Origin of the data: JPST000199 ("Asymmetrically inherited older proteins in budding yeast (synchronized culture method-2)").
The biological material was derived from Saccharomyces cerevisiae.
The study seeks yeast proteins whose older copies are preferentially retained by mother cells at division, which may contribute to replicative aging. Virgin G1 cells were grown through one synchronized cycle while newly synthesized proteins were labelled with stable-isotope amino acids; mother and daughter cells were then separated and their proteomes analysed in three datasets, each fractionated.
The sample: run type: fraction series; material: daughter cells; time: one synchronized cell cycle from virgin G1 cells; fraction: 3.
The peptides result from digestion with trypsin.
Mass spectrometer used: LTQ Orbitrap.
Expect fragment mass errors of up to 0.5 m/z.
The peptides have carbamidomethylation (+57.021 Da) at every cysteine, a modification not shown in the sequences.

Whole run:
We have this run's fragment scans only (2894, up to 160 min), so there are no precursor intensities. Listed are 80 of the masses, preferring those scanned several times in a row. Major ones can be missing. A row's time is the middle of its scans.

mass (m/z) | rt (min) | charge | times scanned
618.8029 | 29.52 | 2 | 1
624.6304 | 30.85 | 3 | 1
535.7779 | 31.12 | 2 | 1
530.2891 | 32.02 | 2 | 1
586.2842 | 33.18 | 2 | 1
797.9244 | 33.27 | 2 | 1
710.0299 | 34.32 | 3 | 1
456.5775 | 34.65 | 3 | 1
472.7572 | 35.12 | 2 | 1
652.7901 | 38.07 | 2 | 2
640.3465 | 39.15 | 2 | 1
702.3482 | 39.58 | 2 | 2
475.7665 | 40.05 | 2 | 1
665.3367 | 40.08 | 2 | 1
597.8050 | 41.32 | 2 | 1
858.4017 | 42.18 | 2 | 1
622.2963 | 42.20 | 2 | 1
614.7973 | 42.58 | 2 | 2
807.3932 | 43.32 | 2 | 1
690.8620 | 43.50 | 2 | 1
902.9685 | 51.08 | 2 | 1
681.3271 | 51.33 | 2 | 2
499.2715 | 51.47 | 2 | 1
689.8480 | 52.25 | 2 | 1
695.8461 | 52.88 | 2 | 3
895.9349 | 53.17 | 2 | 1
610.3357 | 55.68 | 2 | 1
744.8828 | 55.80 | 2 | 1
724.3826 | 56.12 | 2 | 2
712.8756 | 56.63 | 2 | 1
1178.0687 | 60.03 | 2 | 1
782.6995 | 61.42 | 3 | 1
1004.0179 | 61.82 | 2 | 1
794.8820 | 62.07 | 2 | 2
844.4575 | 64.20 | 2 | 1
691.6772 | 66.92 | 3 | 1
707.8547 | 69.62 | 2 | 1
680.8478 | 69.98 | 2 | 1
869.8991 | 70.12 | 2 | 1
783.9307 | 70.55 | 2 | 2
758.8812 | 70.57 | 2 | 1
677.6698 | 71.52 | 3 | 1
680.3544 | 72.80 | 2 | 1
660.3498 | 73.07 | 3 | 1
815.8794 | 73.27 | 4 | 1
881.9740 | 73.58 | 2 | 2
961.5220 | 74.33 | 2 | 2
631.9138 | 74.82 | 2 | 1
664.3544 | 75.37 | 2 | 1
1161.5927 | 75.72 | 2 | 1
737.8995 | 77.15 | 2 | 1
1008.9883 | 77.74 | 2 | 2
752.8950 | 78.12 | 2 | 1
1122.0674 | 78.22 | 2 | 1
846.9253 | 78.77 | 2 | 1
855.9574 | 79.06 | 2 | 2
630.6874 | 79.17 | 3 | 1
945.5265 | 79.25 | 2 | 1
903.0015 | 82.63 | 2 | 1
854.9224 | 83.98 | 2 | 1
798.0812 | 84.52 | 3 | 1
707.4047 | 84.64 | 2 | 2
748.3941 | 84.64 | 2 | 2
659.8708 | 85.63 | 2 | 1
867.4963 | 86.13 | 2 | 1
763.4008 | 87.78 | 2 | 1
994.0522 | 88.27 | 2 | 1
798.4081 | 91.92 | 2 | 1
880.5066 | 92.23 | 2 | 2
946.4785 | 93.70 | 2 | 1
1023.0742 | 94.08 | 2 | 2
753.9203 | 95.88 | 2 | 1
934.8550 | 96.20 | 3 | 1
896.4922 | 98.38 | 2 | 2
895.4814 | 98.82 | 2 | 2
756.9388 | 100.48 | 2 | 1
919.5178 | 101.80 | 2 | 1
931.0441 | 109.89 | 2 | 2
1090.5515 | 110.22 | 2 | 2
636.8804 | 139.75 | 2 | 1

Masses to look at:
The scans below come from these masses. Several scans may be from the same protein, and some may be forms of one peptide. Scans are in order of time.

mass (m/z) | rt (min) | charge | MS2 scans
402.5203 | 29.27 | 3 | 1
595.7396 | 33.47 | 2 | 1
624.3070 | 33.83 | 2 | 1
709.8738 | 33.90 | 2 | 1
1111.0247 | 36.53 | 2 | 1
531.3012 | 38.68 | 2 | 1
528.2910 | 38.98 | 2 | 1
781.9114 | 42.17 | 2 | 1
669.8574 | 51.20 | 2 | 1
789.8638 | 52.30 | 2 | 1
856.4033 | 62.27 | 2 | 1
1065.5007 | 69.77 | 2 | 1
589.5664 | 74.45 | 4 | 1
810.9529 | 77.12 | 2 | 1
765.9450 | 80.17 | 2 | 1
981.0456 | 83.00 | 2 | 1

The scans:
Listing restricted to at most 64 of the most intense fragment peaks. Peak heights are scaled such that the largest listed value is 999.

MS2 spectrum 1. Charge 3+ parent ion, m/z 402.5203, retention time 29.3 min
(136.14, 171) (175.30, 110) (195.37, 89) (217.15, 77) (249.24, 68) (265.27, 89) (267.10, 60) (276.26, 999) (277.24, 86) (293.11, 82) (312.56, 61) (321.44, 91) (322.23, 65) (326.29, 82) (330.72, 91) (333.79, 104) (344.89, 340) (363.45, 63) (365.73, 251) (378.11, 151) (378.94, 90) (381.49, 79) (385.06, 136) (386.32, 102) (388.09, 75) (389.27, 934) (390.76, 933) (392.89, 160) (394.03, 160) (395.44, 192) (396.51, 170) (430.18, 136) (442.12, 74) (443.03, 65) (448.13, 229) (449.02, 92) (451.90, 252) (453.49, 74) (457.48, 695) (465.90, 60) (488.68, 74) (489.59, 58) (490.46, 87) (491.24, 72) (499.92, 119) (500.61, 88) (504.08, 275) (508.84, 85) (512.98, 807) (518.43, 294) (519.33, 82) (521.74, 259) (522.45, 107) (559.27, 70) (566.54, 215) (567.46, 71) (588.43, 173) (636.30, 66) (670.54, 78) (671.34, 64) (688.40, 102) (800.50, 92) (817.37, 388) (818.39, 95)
Match: YEHEEEITR
Posterior probability: 99%
Runners-up: none
Source protein: Histone acetyltransferase type B subunit 2 (HAT2, P39984)
Assigned peaks: 175.30 [y1] | 276.26 [y2] | 389.27 [y3] | 195.37 [y3++] | 518.43 [y4] | 457.48 [y7++] | 521.74 [y8++] | 293.11 [b2] | 430.18 [b3] | 559.27 [b4] | 688.40 [b5] | 344.89 [b5++] | 817.37 [b6] | 465.90 [b7++] | 512.98 [y8-H2O++] | 265.27 [a2] | 136.14 [Y immonium] | 519.33 [y4 M+1] | 818.39 [b6 M+1]

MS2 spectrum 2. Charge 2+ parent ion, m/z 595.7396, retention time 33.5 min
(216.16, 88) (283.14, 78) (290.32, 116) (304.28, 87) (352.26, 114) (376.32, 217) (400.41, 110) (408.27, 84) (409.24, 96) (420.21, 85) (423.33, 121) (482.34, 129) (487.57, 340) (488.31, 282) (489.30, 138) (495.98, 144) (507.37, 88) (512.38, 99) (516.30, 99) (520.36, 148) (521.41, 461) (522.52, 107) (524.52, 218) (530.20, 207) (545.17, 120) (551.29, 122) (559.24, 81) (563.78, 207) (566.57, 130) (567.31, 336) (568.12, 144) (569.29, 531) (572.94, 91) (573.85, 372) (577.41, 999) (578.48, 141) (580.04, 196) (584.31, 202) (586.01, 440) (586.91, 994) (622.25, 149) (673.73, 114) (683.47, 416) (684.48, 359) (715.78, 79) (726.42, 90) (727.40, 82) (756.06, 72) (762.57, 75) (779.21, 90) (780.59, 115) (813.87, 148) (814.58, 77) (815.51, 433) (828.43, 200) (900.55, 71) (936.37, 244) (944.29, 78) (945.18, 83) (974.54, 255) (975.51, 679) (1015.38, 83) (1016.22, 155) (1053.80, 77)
Match: TNCMDCLDR(+6)
Posterior probability: 99%
Runners-up: none
Source protein: Phosphatidylinositol-3-phosphatase SAC1 (SAC1, P32368)
Assigned peaks: 409.24 [y3] | 569.29 [y4] | 684.48 [y5] | 815.51 [y6] | 408.27 [y6++] | 975.51 [y7] | 488.31 [y7++] | 216.16 [b2] | 376.32 [b3] | 507.37 [b4] | 622.25 [b5] | 586.91 [p-H2O++]

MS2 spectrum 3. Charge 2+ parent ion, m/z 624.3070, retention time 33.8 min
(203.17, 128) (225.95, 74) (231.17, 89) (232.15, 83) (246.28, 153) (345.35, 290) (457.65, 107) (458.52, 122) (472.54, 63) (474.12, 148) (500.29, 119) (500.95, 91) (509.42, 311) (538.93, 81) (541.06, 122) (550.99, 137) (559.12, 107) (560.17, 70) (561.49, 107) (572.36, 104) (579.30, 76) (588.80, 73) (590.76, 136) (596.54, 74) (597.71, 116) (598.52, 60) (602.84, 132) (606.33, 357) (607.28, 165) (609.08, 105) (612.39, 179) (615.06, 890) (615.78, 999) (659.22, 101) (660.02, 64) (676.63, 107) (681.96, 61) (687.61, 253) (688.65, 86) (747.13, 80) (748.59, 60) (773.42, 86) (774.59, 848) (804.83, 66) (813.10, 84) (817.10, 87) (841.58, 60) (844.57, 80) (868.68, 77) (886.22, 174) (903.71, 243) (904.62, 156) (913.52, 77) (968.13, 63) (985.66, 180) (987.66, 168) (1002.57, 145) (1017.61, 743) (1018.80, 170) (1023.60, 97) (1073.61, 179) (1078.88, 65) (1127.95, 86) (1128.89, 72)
Match: MVNESDNIVAR
Posterior probability: 99%
Runners-up: none
Source protein: Transcription factor PDR1 (PDR1, P12383)
Assigned peaks: 246.28 [y2] | 458.52 [y4] | 572.36 [y5] | 687.61 [y6] | 774.59 [y7] | 1017.61 [y9] | 509.42 [y9++] | 559.12 [y10++] | 231.17 [b2] | 561.49 [b5] | 1002.57 [b9] | 1073.61 [b10] | 773.42 [b7-NH3] | 985.66 [b9-NH3] | 203.17 [a2] | 345.35 [y3 or b3] | 615.78 [p-H2O++] | 688.65 [y6 M+1] | 1018.80 [y9 M+1]

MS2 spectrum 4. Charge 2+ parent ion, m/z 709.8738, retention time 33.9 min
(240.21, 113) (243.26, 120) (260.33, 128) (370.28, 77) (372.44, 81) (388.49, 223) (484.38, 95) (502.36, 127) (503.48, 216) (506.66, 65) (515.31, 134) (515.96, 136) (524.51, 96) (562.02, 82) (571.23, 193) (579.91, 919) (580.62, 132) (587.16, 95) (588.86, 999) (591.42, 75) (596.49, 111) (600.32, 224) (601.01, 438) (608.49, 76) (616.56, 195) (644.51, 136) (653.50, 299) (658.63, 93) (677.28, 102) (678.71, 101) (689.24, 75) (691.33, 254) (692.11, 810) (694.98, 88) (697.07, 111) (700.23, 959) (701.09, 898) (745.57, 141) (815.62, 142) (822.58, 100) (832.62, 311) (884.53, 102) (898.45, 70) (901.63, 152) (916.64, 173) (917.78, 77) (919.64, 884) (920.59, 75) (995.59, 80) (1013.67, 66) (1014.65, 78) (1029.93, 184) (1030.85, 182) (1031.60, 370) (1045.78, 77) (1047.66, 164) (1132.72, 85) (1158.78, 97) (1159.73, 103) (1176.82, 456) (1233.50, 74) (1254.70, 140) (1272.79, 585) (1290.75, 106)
Match: LEEQSSEIDKLK
Posterior probability: 99%
Runners-up: none
Source protein: Acetyl-coenzyme A synthetase 1 (ACS1, Q01574)
Assigned peaks: 260.33 [y2] | 388.49 [y3] | 503.48 [y4] | 616.56 [y5] | 745.57 [y6] | 832.62 [y7] | 919.64 [y8] | 1047.66 [y9] | 524.51 [y9++] | 1176.82 [y10] | 588.86 [y10++] | 653.50 [y11++] | 243.26 [b2] | 372.44 [b3] | 916.64 [b8] | 1031.60 [b9] | 1159.73 [b10] | 1272.79 [b11] | 370.28 [y3-H2O] | 815.62 [y7-NH3] | 901.63 [y8-H2O] | 1158.78 [y10-H2O] | 898.45 [b8-H2O] | 1013.67 [b9-H2O] | 1014.65 [b9-NH3] | 1254.70 [b11-H2O] | 917.78 [b8 M+1] | 920.59 [y8 M+1]

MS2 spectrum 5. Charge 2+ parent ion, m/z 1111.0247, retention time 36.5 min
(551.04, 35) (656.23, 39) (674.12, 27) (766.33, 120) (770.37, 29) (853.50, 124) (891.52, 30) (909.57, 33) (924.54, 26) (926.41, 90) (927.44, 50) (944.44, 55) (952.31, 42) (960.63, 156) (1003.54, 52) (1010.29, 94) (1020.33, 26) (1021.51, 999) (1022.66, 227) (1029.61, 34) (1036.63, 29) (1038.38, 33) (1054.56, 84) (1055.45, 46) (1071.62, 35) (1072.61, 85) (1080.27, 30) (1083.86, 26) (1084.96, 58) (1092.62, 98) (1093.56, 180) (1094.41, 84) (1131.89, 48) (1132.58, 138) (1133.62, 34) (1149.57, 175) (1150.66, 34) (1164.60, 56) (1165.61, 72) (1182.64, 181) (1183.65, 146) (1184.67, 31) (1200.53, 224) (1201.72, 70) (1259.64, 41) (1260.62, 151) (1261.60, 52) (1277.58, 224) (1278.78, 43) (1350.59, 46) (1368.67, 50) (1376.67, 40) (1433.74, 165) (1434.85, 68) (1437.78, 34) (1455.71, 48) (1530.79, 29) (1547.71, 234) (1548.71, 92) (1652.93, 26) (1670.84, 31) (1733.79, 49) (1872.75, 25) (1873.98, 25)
Match: TTVGESVNGVQQPASSQSDAMK
Posterior probability: 99%
Runners-up: none
Source protein: Transcription elongation factor S-II (DST1, P07273)
Assigned peaks: 766.33 [y7] | 853.50 [y8] | 924.54 [y9] | 1021.51 [y10] | 1149.57 [y11] | 1277.58 [y12] | 1376.67 [y13] | 1433.74 [y14] | 1547.71 [y15] | 1733.79 [y17] | 960.63 [y19++] | 1010.29 [y20++] | 944.44 [b10] | 1072.61 [b11] | 1200.53 [b12] | 1368.67 [b14] | 1455.71 [b15] | 1670.84 [b17] | 1003.54 [y10-H2O] | 1132.58 [y11-NH3] | 1259.64 [y12-H2O] | 1260.62 [y12-NH3] | 1530.79 [y15-NH3] | 656.23 [b7-H2O] | 770.37 [b8-H2O] | 926.41 [b10-H2O] | 1054.56 [b11-H2O] | 1182.64 [b12-H2O] | 1437.78 [b15-H2O] | 1652.93 [b17-H2O] | 1022.66 [y10 M+1] | 1133.62 [y11-NH3 M+1] | 1150.66 [y11 M+1] | 1201.72 [b12 M+1] | 1261.60 [y12-NH3 M+1] | 1278.78 [y12 M+1] | 1434.85 [y14 M+1] | 1548.71 [y15 M+1]

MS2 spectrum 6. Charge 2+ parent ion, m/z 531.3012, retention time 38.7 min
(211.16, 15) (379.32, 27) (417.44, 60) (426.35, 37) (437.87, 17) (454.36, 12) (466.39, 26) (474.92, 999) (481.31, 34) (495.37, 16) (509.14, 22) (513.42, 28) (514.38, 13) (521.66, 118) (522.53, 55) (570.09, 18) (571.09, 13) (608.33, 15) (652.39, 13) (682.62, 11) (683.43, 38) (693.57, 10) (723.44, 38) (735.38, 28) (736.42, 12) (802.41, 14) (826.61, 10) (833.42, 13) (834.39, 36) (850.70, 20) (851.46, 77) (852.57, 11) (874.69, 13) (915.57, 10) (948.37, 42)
Match: IPQDNDLIK(+6)
Posterior probability: 99%
Runners-up: none
Source protein: Exportin-1 (CRM1, P30822)
Assigned peaks: 379.32 [y3] | 723.44 [y6] | 851.46 [y7] | 474.92 [y8++] | 683.43 [b6] | 834.39 [y7-NH3] | 417.44 [y7-H2O++] | 852.57 [y7 M+1]

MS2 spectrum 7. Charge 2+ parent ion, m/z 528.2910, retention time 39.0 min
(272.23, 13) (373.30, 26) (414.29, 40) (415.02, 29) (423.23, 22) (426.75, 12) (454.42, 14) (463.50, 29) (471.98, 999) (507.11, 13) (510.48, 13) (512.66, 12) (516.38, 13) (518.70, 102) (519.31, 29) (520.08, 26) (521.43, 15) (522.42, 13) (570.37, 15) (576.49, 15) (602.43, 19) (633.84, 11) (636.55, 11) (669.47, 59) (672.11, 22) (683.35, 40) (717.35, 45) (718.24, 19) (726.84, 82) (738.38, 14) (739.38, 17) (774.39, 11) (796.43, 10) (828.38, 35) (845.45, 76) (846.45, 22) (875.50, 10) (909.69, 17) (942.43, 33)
Against scan 6, the neutral mass is about 6.02 Da lighter. Shared peaks include scan 6's b6. Moved by the same mass, divided by the ion's charge: that scan's y3 to 373.30, y6 to 717.35, y7 to 845.45, y8++ to 471.98.
Match: IPQDNDLIK
Posterior probability: 99%
Runners-up: none
Source protein: Exportin-1 (CRM1, P30822)
Assigned peaks: 373.30 [y3] | 717.35 [y6] | 845.45 [y7] | 423.23 [y7++] | 942.43 [y8] | 471.98 [y8++] | 683.35 [b6] | 796.43 [b7] | 828.38 [y7-NH3] | 414.29 [y7-H2O++] | 519.31 [p-H2O++] | 718.24 [y6 M+1] | 846.45 [y7 M+1]

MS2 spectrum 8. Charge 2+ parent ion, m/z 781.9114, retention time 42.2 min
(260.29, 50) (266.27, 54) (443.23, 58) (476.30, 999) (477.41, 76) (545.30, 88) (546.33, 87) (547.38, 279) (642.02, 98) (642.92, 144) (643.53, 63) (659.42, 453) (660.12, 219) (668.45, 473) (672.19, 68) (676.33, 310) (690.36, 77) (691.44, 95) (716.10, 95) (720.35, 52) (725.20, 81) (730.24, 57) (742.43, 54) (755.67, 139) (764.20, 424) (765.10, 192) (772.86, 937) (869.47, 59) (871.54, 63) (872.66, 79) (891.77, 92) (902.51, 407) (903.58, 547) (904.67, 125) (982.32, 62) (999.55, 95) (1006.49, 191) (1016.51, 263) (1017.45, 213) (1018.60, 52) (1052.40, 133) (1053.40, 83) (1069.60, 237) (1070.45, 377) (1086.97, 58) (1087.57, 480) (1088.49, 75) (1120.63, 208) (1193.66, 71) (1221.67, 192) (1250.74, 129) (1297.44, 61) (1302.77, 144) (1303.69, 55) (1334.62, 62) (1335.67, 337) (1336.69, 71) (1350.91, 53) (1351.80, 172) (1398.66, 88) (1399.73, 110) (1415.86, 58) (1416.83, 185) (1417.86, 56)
Match: NINTNDSQEAPILK(+6)
Posterior probability: 99%
Runners-up: none
Source protein: Transcriptional activator of sulfur metabolism MET4 (MET4, P32389)
Assigned peaks: 266.27 [y2] | 476.30 [y4] | 547.38 [y5] | 676.33 [y6] | 1006.49 [y9] | 1120.63 [y10] | 1221.67 [y11] | 1335.67 [y12] | 668.45 [y12++] | 725.20 [y13++] | 443.23 [b4] | 672.19 [b6] | 1016.51 [b9] | 1087.57 [b10] | 716.10 [y13-H2O++] | 742.43 [b7-NH3] | 869.47 [b8-H2O] | 1070.45 [b10-NH3] | 659.42 [y6-NH3 or y12-H2O++] | 772.86 [p-H2O++] | 477.41 [y4 M+1] | 1017.45 [b9 M+1] | 1088.49 [b10 M+1] | 1336.69 [y12 M+1]

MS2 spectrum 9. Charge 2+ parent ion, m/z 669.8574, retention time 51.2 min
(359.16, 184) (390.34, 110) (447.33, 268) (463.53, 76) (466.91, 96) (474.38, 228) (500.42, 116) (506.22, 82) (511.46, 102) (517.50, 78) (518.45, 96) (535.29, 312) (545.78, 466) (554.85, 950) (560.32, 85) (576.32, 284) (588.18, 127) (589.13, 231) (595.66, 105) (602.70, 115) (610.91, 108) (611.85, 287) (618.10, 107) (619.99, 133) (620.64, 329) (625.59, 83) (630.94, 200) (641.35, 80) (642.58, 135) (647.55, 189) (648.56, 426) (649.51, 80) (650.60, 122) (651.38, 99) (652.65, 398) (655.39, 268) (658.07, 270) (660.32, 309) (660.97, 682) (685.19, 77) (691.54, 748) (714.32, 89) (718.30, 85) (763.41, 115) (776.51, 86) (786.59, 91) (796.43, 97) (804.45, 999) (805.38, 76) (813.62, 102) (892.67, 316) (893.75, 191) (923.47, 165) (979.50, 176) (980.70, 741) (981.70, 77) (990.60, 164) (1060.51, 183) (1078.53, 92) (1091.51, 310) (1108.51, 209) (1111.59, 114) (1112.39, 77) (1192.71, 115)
Match: unknown

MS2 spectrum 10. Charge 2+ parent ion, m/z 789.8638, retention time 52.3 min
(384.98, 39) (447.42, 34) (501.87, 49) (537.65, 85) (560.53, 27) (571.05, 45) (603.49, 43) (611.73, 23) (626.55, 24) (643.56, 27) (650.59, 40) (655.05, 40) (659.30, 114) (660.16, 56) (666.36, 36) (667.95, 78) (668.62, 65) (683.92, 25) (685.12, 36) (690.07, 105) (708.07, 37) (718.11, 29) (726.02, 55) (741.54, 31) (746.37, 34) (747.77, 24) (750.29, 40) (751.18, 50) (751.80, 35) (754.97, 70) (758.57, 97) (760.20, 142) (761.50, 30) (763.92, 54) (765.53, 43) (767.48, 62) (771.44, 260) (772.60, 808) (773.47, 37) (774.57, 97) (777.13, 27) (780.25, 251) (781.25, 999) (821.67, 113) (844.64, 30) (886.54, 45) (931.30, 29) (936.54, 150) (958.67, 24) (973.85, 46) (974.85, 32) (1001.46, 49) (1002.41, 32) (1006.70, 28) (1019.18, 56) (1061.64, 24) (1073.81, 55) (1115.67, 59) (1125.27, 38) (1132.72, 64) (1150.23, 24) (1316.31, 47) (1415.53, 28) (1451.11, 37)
Match: EDFNHDNFINSVK
Posterior probability: 99%
Runners-up: none
Source protein: Exocyst complex component SEC10 (SEC10, Q06245)
Assigned peaks: 447.42 [y4] | 560.53 [y5] | 821.67 [y7] | 936.54 [y8] | 1073.81 [y9] | 537.65 [y9++] | 643.56 [b5] | 758.57 [b6] | 1132.72 [b9] | 626.55 [b5-NH3] | 741.54 [b6-NH3] | 1001.46 [b8-H2O] | 1115.67 [b9-NH3] | 781.25 [p-H2O++]

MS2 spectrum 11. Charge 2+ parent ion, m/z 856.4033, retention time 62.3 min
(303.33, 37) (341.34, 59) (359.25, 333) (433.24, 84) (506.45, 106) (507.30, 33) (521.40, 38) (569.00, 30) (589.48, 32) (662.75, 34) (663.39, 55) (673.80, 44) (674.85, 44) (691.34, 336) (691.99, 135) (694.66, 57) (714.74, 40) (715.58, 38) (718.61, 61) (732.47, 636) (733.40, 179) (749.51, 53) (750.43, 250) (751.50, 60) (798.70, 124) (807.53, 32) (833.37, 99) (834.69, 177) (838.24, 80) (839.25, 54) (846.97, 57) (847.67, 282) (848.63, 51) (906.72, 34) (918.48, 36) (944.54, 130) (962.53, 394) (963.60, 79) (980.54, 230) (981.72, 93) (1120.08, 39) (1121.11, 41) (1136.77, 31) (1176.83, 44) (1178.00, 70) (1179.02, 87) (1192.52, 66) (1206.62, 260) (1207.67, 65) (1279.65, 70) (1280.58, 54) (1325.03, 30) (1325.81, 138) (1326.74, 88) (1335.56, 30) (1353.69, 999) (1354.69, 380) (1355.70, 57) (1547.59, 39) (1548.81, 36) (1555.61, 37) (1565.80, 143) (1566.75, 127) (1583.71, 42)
Match: RFESPDETPFFPDK
Posterior probability: 99%
Runners-up: none
Source protein: Chorismate mutase (ARO7, P32178)
Assigned peaks: 359.25 [y3] | 506.45 [y4] | 750.43 [y6] | 980.54 [y8] | 1192.52 [y10] | 1279.65 [y11] | 433.24 [b3] | 732.47 [b6] | 962.53 [b8] | 1206.62 [b10] | 1353.69 [b11] | 1565.80 [b13] | 341.34 [y3-H2O] | 944.54 [b8-H2O] | 589.48 [a5] | 833.37 [a7 or y7-H2O] | 847.67 [p-H2O++] | 507.30 [y4 M+1] | 751.50 [y6 M+1] | 981.72 [y8 M+1] | 1207.67 [b10 M+1] | 1280.58 [y11 M+1] | 1354.69 [b11 M+1] | 1566.75 [b13 M+1]

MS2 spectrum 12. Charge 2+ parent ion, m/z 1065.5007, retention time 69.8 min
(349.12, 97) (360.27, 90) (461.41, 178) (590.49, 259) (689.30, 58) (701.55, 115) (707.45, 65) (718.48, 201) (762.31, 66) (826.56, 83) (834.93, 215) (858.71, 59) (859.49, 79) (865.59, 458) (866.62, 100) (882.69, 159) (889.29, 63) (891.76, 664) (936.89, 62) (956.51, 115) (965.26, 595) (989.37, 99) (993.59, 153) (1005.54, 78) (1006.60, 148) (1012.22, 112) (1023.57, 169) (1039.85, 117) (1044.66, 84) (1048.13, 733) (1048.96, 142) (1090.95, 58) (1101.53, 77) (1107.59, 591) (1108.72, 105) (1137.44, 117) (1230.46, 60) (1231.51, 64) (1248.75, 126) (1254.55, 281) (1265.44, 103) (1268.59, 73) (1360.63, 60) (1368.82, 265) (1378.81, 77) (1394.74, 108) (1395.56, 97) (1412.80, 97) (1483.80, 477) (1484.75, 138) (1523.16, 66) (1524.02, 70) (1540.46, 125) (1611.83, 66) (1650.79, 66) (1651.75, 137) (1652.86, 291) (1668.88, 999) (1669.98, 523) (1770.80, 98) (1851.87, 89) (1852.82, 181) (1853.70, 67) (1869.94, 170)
Match: SNFIGQDNFNQFQETVNK
Posterior probability: 99%
Runners-up: none
Source protein: Protein transport protein YIF1 (YIF1, P53845)
Assigned peaks: 360.27 [y3] | 461.41 [y4] | 590.49 [y5] | 718.48 [y6] | 865.59 [y7] | 993.59 [y8] | 1107.59 [y9] | 1368.82 [y11] | 1483.80 [y12] | 1611.83 [y13] | 1668.88 [y14] | 834.93 [y14++] | 891.76 [y15++] | 965.26 [y16++] | 349.12 [b3] | 762.31 [b7] | 1023.57 [b9] | 1412.80 [b12] | 1770.80 [b15] | 1869.94 [b16] | 701.55 [y6-NH3] | 1650.79 [y14-H2O] | 882.69 [y15-H2O++] | 859.49 [b8-NH3] | 1005.54 [b9-H2O] | 1006.60 [b9-NH3] | 1394.74 [b12-H2O] | 1652.86 [b14-NH3] | 1851.87 [b16-H2O] | 1651.75 [b14-H2O or y14-NH3] | 866.62 [y7 M+1] | 1108.72 [y9 M+1] | 1395.56 [b12-H2O M+1] | 1484.75 [y12 M+1] | 1669.98 [y14 M+1]

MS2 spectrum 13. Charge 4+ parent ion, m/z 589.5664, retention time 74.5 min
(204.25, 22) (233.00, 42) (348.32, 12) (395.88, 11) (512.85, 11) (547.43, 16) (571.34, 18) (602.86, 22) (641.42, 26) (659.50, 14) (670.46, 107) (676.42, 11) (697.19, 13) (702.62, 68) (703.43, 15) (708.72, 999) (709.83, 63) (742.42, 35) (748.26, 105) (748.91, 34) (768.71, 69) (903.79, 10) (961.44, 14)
Match: QTFHALSPTDLINAANNVTLSK
Posterior probability: 60%
Runners-up: none
Source protein: Pumilio homology domain family member 4 (PUF4, P25339), if the peptide is right
Assigned peaks: 670.46 [a6]

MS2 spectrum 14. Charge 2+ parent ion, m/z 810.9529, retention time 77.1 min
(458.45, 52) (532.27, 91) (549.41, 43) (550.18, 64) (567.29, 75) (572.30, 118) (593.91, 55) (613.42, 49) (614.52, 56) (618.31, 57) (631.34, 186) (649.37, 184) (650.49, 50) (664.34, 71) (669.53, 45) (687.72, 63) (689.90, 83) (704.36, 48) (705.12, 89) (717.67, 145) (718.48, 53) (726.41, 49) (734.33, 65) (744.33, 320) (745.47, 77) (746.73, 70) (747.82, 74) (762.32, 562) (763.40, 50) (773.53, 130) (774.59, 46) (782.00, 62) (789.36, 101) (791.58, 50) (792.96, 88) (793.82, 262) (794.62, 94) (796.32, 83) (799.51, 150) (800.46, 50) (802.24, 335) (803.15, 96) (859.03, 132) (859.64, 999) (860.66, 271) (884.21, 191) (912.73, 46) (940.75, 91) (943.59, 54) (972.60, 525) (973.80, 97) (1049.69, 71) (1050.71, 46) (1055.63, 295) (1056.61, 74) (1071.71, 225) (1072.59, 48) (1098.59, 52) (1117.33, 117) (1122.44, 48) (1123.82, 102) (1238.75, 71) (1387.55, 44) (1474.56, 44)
Match: TEDGFVIPALPAAVSK(+6)
Posterior probability: 50%
Runners-up: none
Source protein: DNA-directed RNA polymerase III subunit RPC3 (RPC82, P32349), if the peptide is right
Assigned peaks: 859.64 [y9] | 972.60 [y10] | 1071.71 [y11] | 550.18 [b5] | 649.37 [b6] | 532.27 [b5-H2O] | 631.34 [b6-H2O] | 744.33 [b7-H2O] | 1122.44 [b11-H2O] | 734.33 [a7] | 762.32 [b7 or y8] | 802.24 [p-H2O++] | 650.49 [b6 M+1] | 860.66 [y9 M+1] | 1072.59 [y11 M+1]

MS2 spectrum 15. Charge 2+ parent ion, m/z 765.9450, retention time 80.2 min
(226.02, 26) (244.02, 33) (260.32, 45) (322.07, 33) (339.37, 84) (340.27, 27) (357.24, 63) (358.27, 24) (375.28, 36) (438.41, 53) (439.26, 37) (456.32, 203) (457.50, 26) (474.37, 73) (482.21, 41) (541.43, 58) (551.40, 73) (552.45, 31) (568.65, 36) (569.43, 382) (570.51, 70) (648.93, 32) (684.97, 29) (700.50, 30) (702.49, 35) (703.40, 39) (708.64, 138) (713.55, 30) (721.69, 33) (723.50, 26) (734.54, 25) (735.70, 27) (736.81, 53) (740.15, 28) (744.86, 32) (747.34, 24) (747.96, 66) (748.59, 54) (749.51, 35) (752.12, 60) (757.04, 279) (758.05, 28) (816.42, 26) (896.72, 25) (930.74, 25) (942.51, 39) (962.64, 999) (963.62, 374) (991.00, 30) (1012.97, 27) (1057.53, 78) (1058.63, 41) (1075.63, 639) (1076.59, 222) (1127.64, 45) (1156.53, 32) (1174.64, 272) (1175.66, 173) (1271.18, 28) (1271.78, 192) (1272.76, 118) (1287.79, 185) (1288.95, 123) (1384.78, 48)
Match: DKLVLPYLDVDLK
Posterior probability: 99%
Runners-up: none
Source protein: Isocitrate dehydrogenase [NADP] cytoplasmic (IDP2, P41939)
Assigned peaks: 260.32 [y2] | 375.28 [y3] | 474.37 [y4] | 702.49 [y6] | 962.64 [y8] | 1075.63 [y9] | 1174.64 [y10] | 1287.79 [y11] | 708.64 [y12++] | 244.02 [b2] | 456.32 [b4] | 569.43 [b5] | 942.51 [b8] | 1271.78 [b11] | 1384.78 [b12] | 339.37 [b3-H2O] | 438.41 [b4-H2O] | 551.40 [b5-H2O] | 541.43 [a5] | 757.04 [p-H2O++] | 457.50 [b4 M+1] | 570.51 [b5 M+1] | 963.62 [y8 M+1] | 1076.59 [y9 M+1] | 1175.66 [y10 M+1] | 1272.76 [b11 M+1] | 1288.95 [y11 M+1]

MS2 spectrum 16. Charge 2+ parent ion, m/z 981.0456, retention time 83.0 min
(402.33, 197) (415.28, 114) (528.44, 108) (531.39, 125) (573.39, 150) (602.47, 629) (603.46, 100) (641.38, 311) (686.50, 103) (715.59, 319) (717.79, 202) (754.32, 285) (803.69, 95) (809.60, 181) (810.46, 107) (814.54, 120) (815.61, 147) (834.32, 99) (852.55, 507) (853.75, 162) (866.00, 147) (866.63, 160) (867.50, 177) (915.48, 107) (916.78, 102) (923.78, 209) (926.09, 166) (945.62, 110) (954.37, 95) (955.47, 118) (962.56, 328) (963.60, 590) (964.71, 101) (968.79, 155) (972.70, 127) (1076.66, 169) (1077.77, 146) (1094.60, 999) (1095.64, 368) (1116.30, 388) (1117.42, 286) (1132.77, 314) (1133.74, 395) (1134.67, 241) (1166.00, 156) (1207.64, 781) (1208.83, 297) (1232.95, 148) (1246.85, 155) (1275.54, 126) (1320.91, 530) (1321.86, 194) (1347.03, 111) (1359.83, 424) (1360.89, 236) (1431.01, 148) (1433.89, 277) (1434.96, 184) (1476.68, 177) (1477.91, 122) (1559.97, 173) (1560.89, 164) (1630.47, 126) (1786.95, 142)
Match: DDIAILLINQHIAENIR
Posterior probability: 99%
Runners-up: none
Source protein: V-type proton ATPase subunit F (VMA7, P39111)
Assigned peaks: 402.33 [y3] | 531.39 [y4] | 602.47 [y5] | 715.59 [y6] | 852.55 [y7] | 1094.60 [y9] | 1207.64 [y10] | 1320.91 [y11] | 1433.89 [y12] | 809.60 [y14++] | 866.00 [y15++] | 923.78 [y16++] | 415.28 [b4] | 528.44 [b5] | 641.38 [b6] | 867.50 [b8] | 1246.85 [b11] | 1359.83 [b12] | 1431.01 [b13] | 1559.97 [b14] | 1786.95 [b16] | 1076.66 [y9-H2O] | 963.60 [b9-H2O or y8-NH3] | 603.46 [y5 M+1] | 853.75 [y7 M+1] | 1077.77 [y9-H2O M+1] | 1095.64 [y9 M+1] | 1208.83 [y10 M+1] | 1321.86 [y11 M+1] | 1360.89 [b12 M+1] | 1434.96 [y12 M+1] | 1560.89 [b14 M+1]

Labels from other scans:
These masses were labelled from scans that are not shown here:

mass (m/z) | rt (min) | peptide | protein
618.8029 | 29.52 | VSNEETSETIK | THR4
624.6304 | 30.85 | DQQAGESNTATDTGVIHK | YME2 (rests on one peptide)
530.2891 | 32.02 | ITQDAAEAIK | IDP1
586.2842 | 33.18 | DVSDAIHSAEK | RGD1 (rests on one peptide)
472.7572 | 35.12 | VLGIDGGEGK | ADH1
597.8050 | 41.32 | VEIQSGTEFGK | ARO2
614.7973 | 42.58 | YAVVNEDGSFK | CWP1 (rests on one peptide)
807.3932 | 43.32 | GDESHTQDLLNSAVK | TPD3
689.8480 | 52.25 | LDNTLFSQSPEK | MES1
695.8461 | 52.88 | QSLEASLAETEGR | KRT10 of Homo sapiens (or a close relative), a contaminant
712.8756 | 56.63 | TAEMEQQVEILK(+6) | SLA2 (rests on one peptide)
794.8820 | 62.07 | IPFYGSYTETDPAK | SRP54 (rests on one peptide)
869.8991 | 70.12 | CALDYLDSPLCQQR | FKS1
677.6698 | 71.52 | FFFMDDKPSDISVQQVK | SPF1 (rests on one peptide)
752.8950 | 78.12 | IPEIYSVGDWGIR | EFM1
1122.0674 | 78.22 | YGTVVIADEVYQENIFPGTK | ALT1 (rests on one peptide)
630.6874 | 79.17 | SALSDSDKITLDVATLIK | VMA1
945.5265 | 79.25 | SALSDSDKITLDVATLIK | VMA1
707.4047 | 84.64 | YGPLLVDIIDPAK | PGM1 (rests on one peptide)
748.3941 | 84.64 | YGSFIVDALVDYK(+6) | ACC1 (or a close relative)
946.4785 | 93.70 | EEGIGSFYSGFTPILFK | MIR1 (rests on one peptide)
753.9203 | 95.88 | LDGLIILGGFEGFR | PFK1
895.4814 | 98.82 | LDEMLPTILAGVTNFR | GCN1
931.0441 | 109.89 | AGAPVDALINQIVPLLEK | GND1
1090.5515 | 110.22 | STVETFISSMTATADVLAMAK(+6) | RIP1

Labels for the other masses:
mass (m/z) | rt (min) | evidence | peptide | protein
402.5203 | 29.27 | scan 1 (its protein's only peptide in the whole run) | YEHEEEITR | HAT2 (rests on one peptide)
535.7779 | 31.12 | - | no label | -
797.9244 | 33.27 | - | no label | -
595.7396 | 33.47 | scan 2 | TNCMDCLDR(+6) | SAC1
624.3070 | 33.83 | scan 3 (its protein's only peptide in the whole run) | MVNESDNIVAR | PDR1 (rests on one peptide)
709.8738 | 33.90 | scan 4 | LEEQSSEIDKLK | ACS1
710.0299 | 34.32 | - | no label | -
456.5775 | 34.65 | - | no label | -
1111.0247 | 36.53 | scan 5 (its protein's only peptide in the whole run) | TTVGESVNGVQQPASSQSDAMK | DST1 (rests on one peptide)
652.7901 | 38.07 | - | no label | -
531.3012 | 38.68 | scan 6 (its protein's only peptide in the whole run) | IPQDNDLIK(+6) | CRM1 (rests on one peptide)
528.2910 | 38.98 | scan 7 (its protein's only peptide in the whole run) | IPQDNDLIK | CRM1 (rests on one peptide)
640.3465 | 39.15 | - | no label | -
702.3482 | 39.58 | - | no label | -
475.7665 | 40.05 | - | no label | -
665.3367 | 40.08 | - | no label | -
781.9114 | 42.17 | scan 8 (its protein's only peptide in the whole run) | NINTNDSQEAPILK(+6) | MET4 (rests on one peptide)
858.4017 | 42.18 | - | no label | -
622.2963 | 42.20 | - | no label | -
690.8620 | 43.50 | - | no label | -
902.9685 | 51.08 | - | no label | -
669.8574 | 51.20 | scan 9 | no label | -
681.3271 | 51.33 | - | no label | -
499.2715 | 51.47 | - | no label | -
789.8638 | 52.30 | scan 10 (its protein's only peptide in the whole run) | EDFNHDNFINSVK | SEC10 (rests on one peptide)
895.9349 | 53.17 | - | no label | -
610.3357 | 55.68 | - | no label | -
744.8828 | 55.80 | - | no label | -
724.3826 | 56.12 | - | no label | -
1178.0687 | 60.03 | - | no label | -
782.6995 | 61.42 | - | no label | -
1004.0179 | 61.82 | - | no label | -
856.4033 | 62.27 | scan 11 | RFESPDETPFFPDK | ARO7
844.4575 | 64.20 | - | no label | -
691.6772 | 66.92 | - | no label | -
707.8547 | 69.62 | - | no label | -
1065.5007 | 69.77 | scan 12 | SNFIGQDNFNQFQETVNK | YIF1
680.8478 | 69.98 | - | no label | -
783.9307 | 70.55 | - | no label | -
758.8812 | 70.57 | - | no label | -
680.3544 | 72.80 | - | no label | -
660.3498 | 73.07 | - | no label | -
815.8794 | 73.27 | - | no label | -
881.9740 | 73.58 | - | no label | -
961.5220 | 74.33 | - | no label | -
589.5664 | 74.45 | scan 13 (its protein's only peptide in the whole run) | QTFHALSPTDLINAANNVTLSK (uncertain) | PUF4, if the peptide is right (rests on one peptide)
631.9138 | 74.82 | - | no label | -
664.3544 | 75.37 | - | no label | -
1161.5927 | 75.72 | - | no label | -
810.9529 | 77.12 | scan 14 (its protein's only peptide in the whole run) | TEDGFVIPALPAAVSK(+6) (only a guess) | RPC82, if the peptide is right (rests on one peptide)
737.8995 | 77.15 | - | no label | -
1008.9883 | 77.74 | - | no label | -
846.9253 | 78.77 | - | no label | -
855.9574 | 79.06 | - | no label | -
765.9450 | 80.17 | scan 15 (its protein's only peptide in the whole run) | DKLVLPYLDVDLK | IDP2 (rests on one peptide)
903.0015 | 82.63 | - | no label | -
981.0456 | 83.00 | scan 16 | DDIAILLINQHIAENIR | VMA7
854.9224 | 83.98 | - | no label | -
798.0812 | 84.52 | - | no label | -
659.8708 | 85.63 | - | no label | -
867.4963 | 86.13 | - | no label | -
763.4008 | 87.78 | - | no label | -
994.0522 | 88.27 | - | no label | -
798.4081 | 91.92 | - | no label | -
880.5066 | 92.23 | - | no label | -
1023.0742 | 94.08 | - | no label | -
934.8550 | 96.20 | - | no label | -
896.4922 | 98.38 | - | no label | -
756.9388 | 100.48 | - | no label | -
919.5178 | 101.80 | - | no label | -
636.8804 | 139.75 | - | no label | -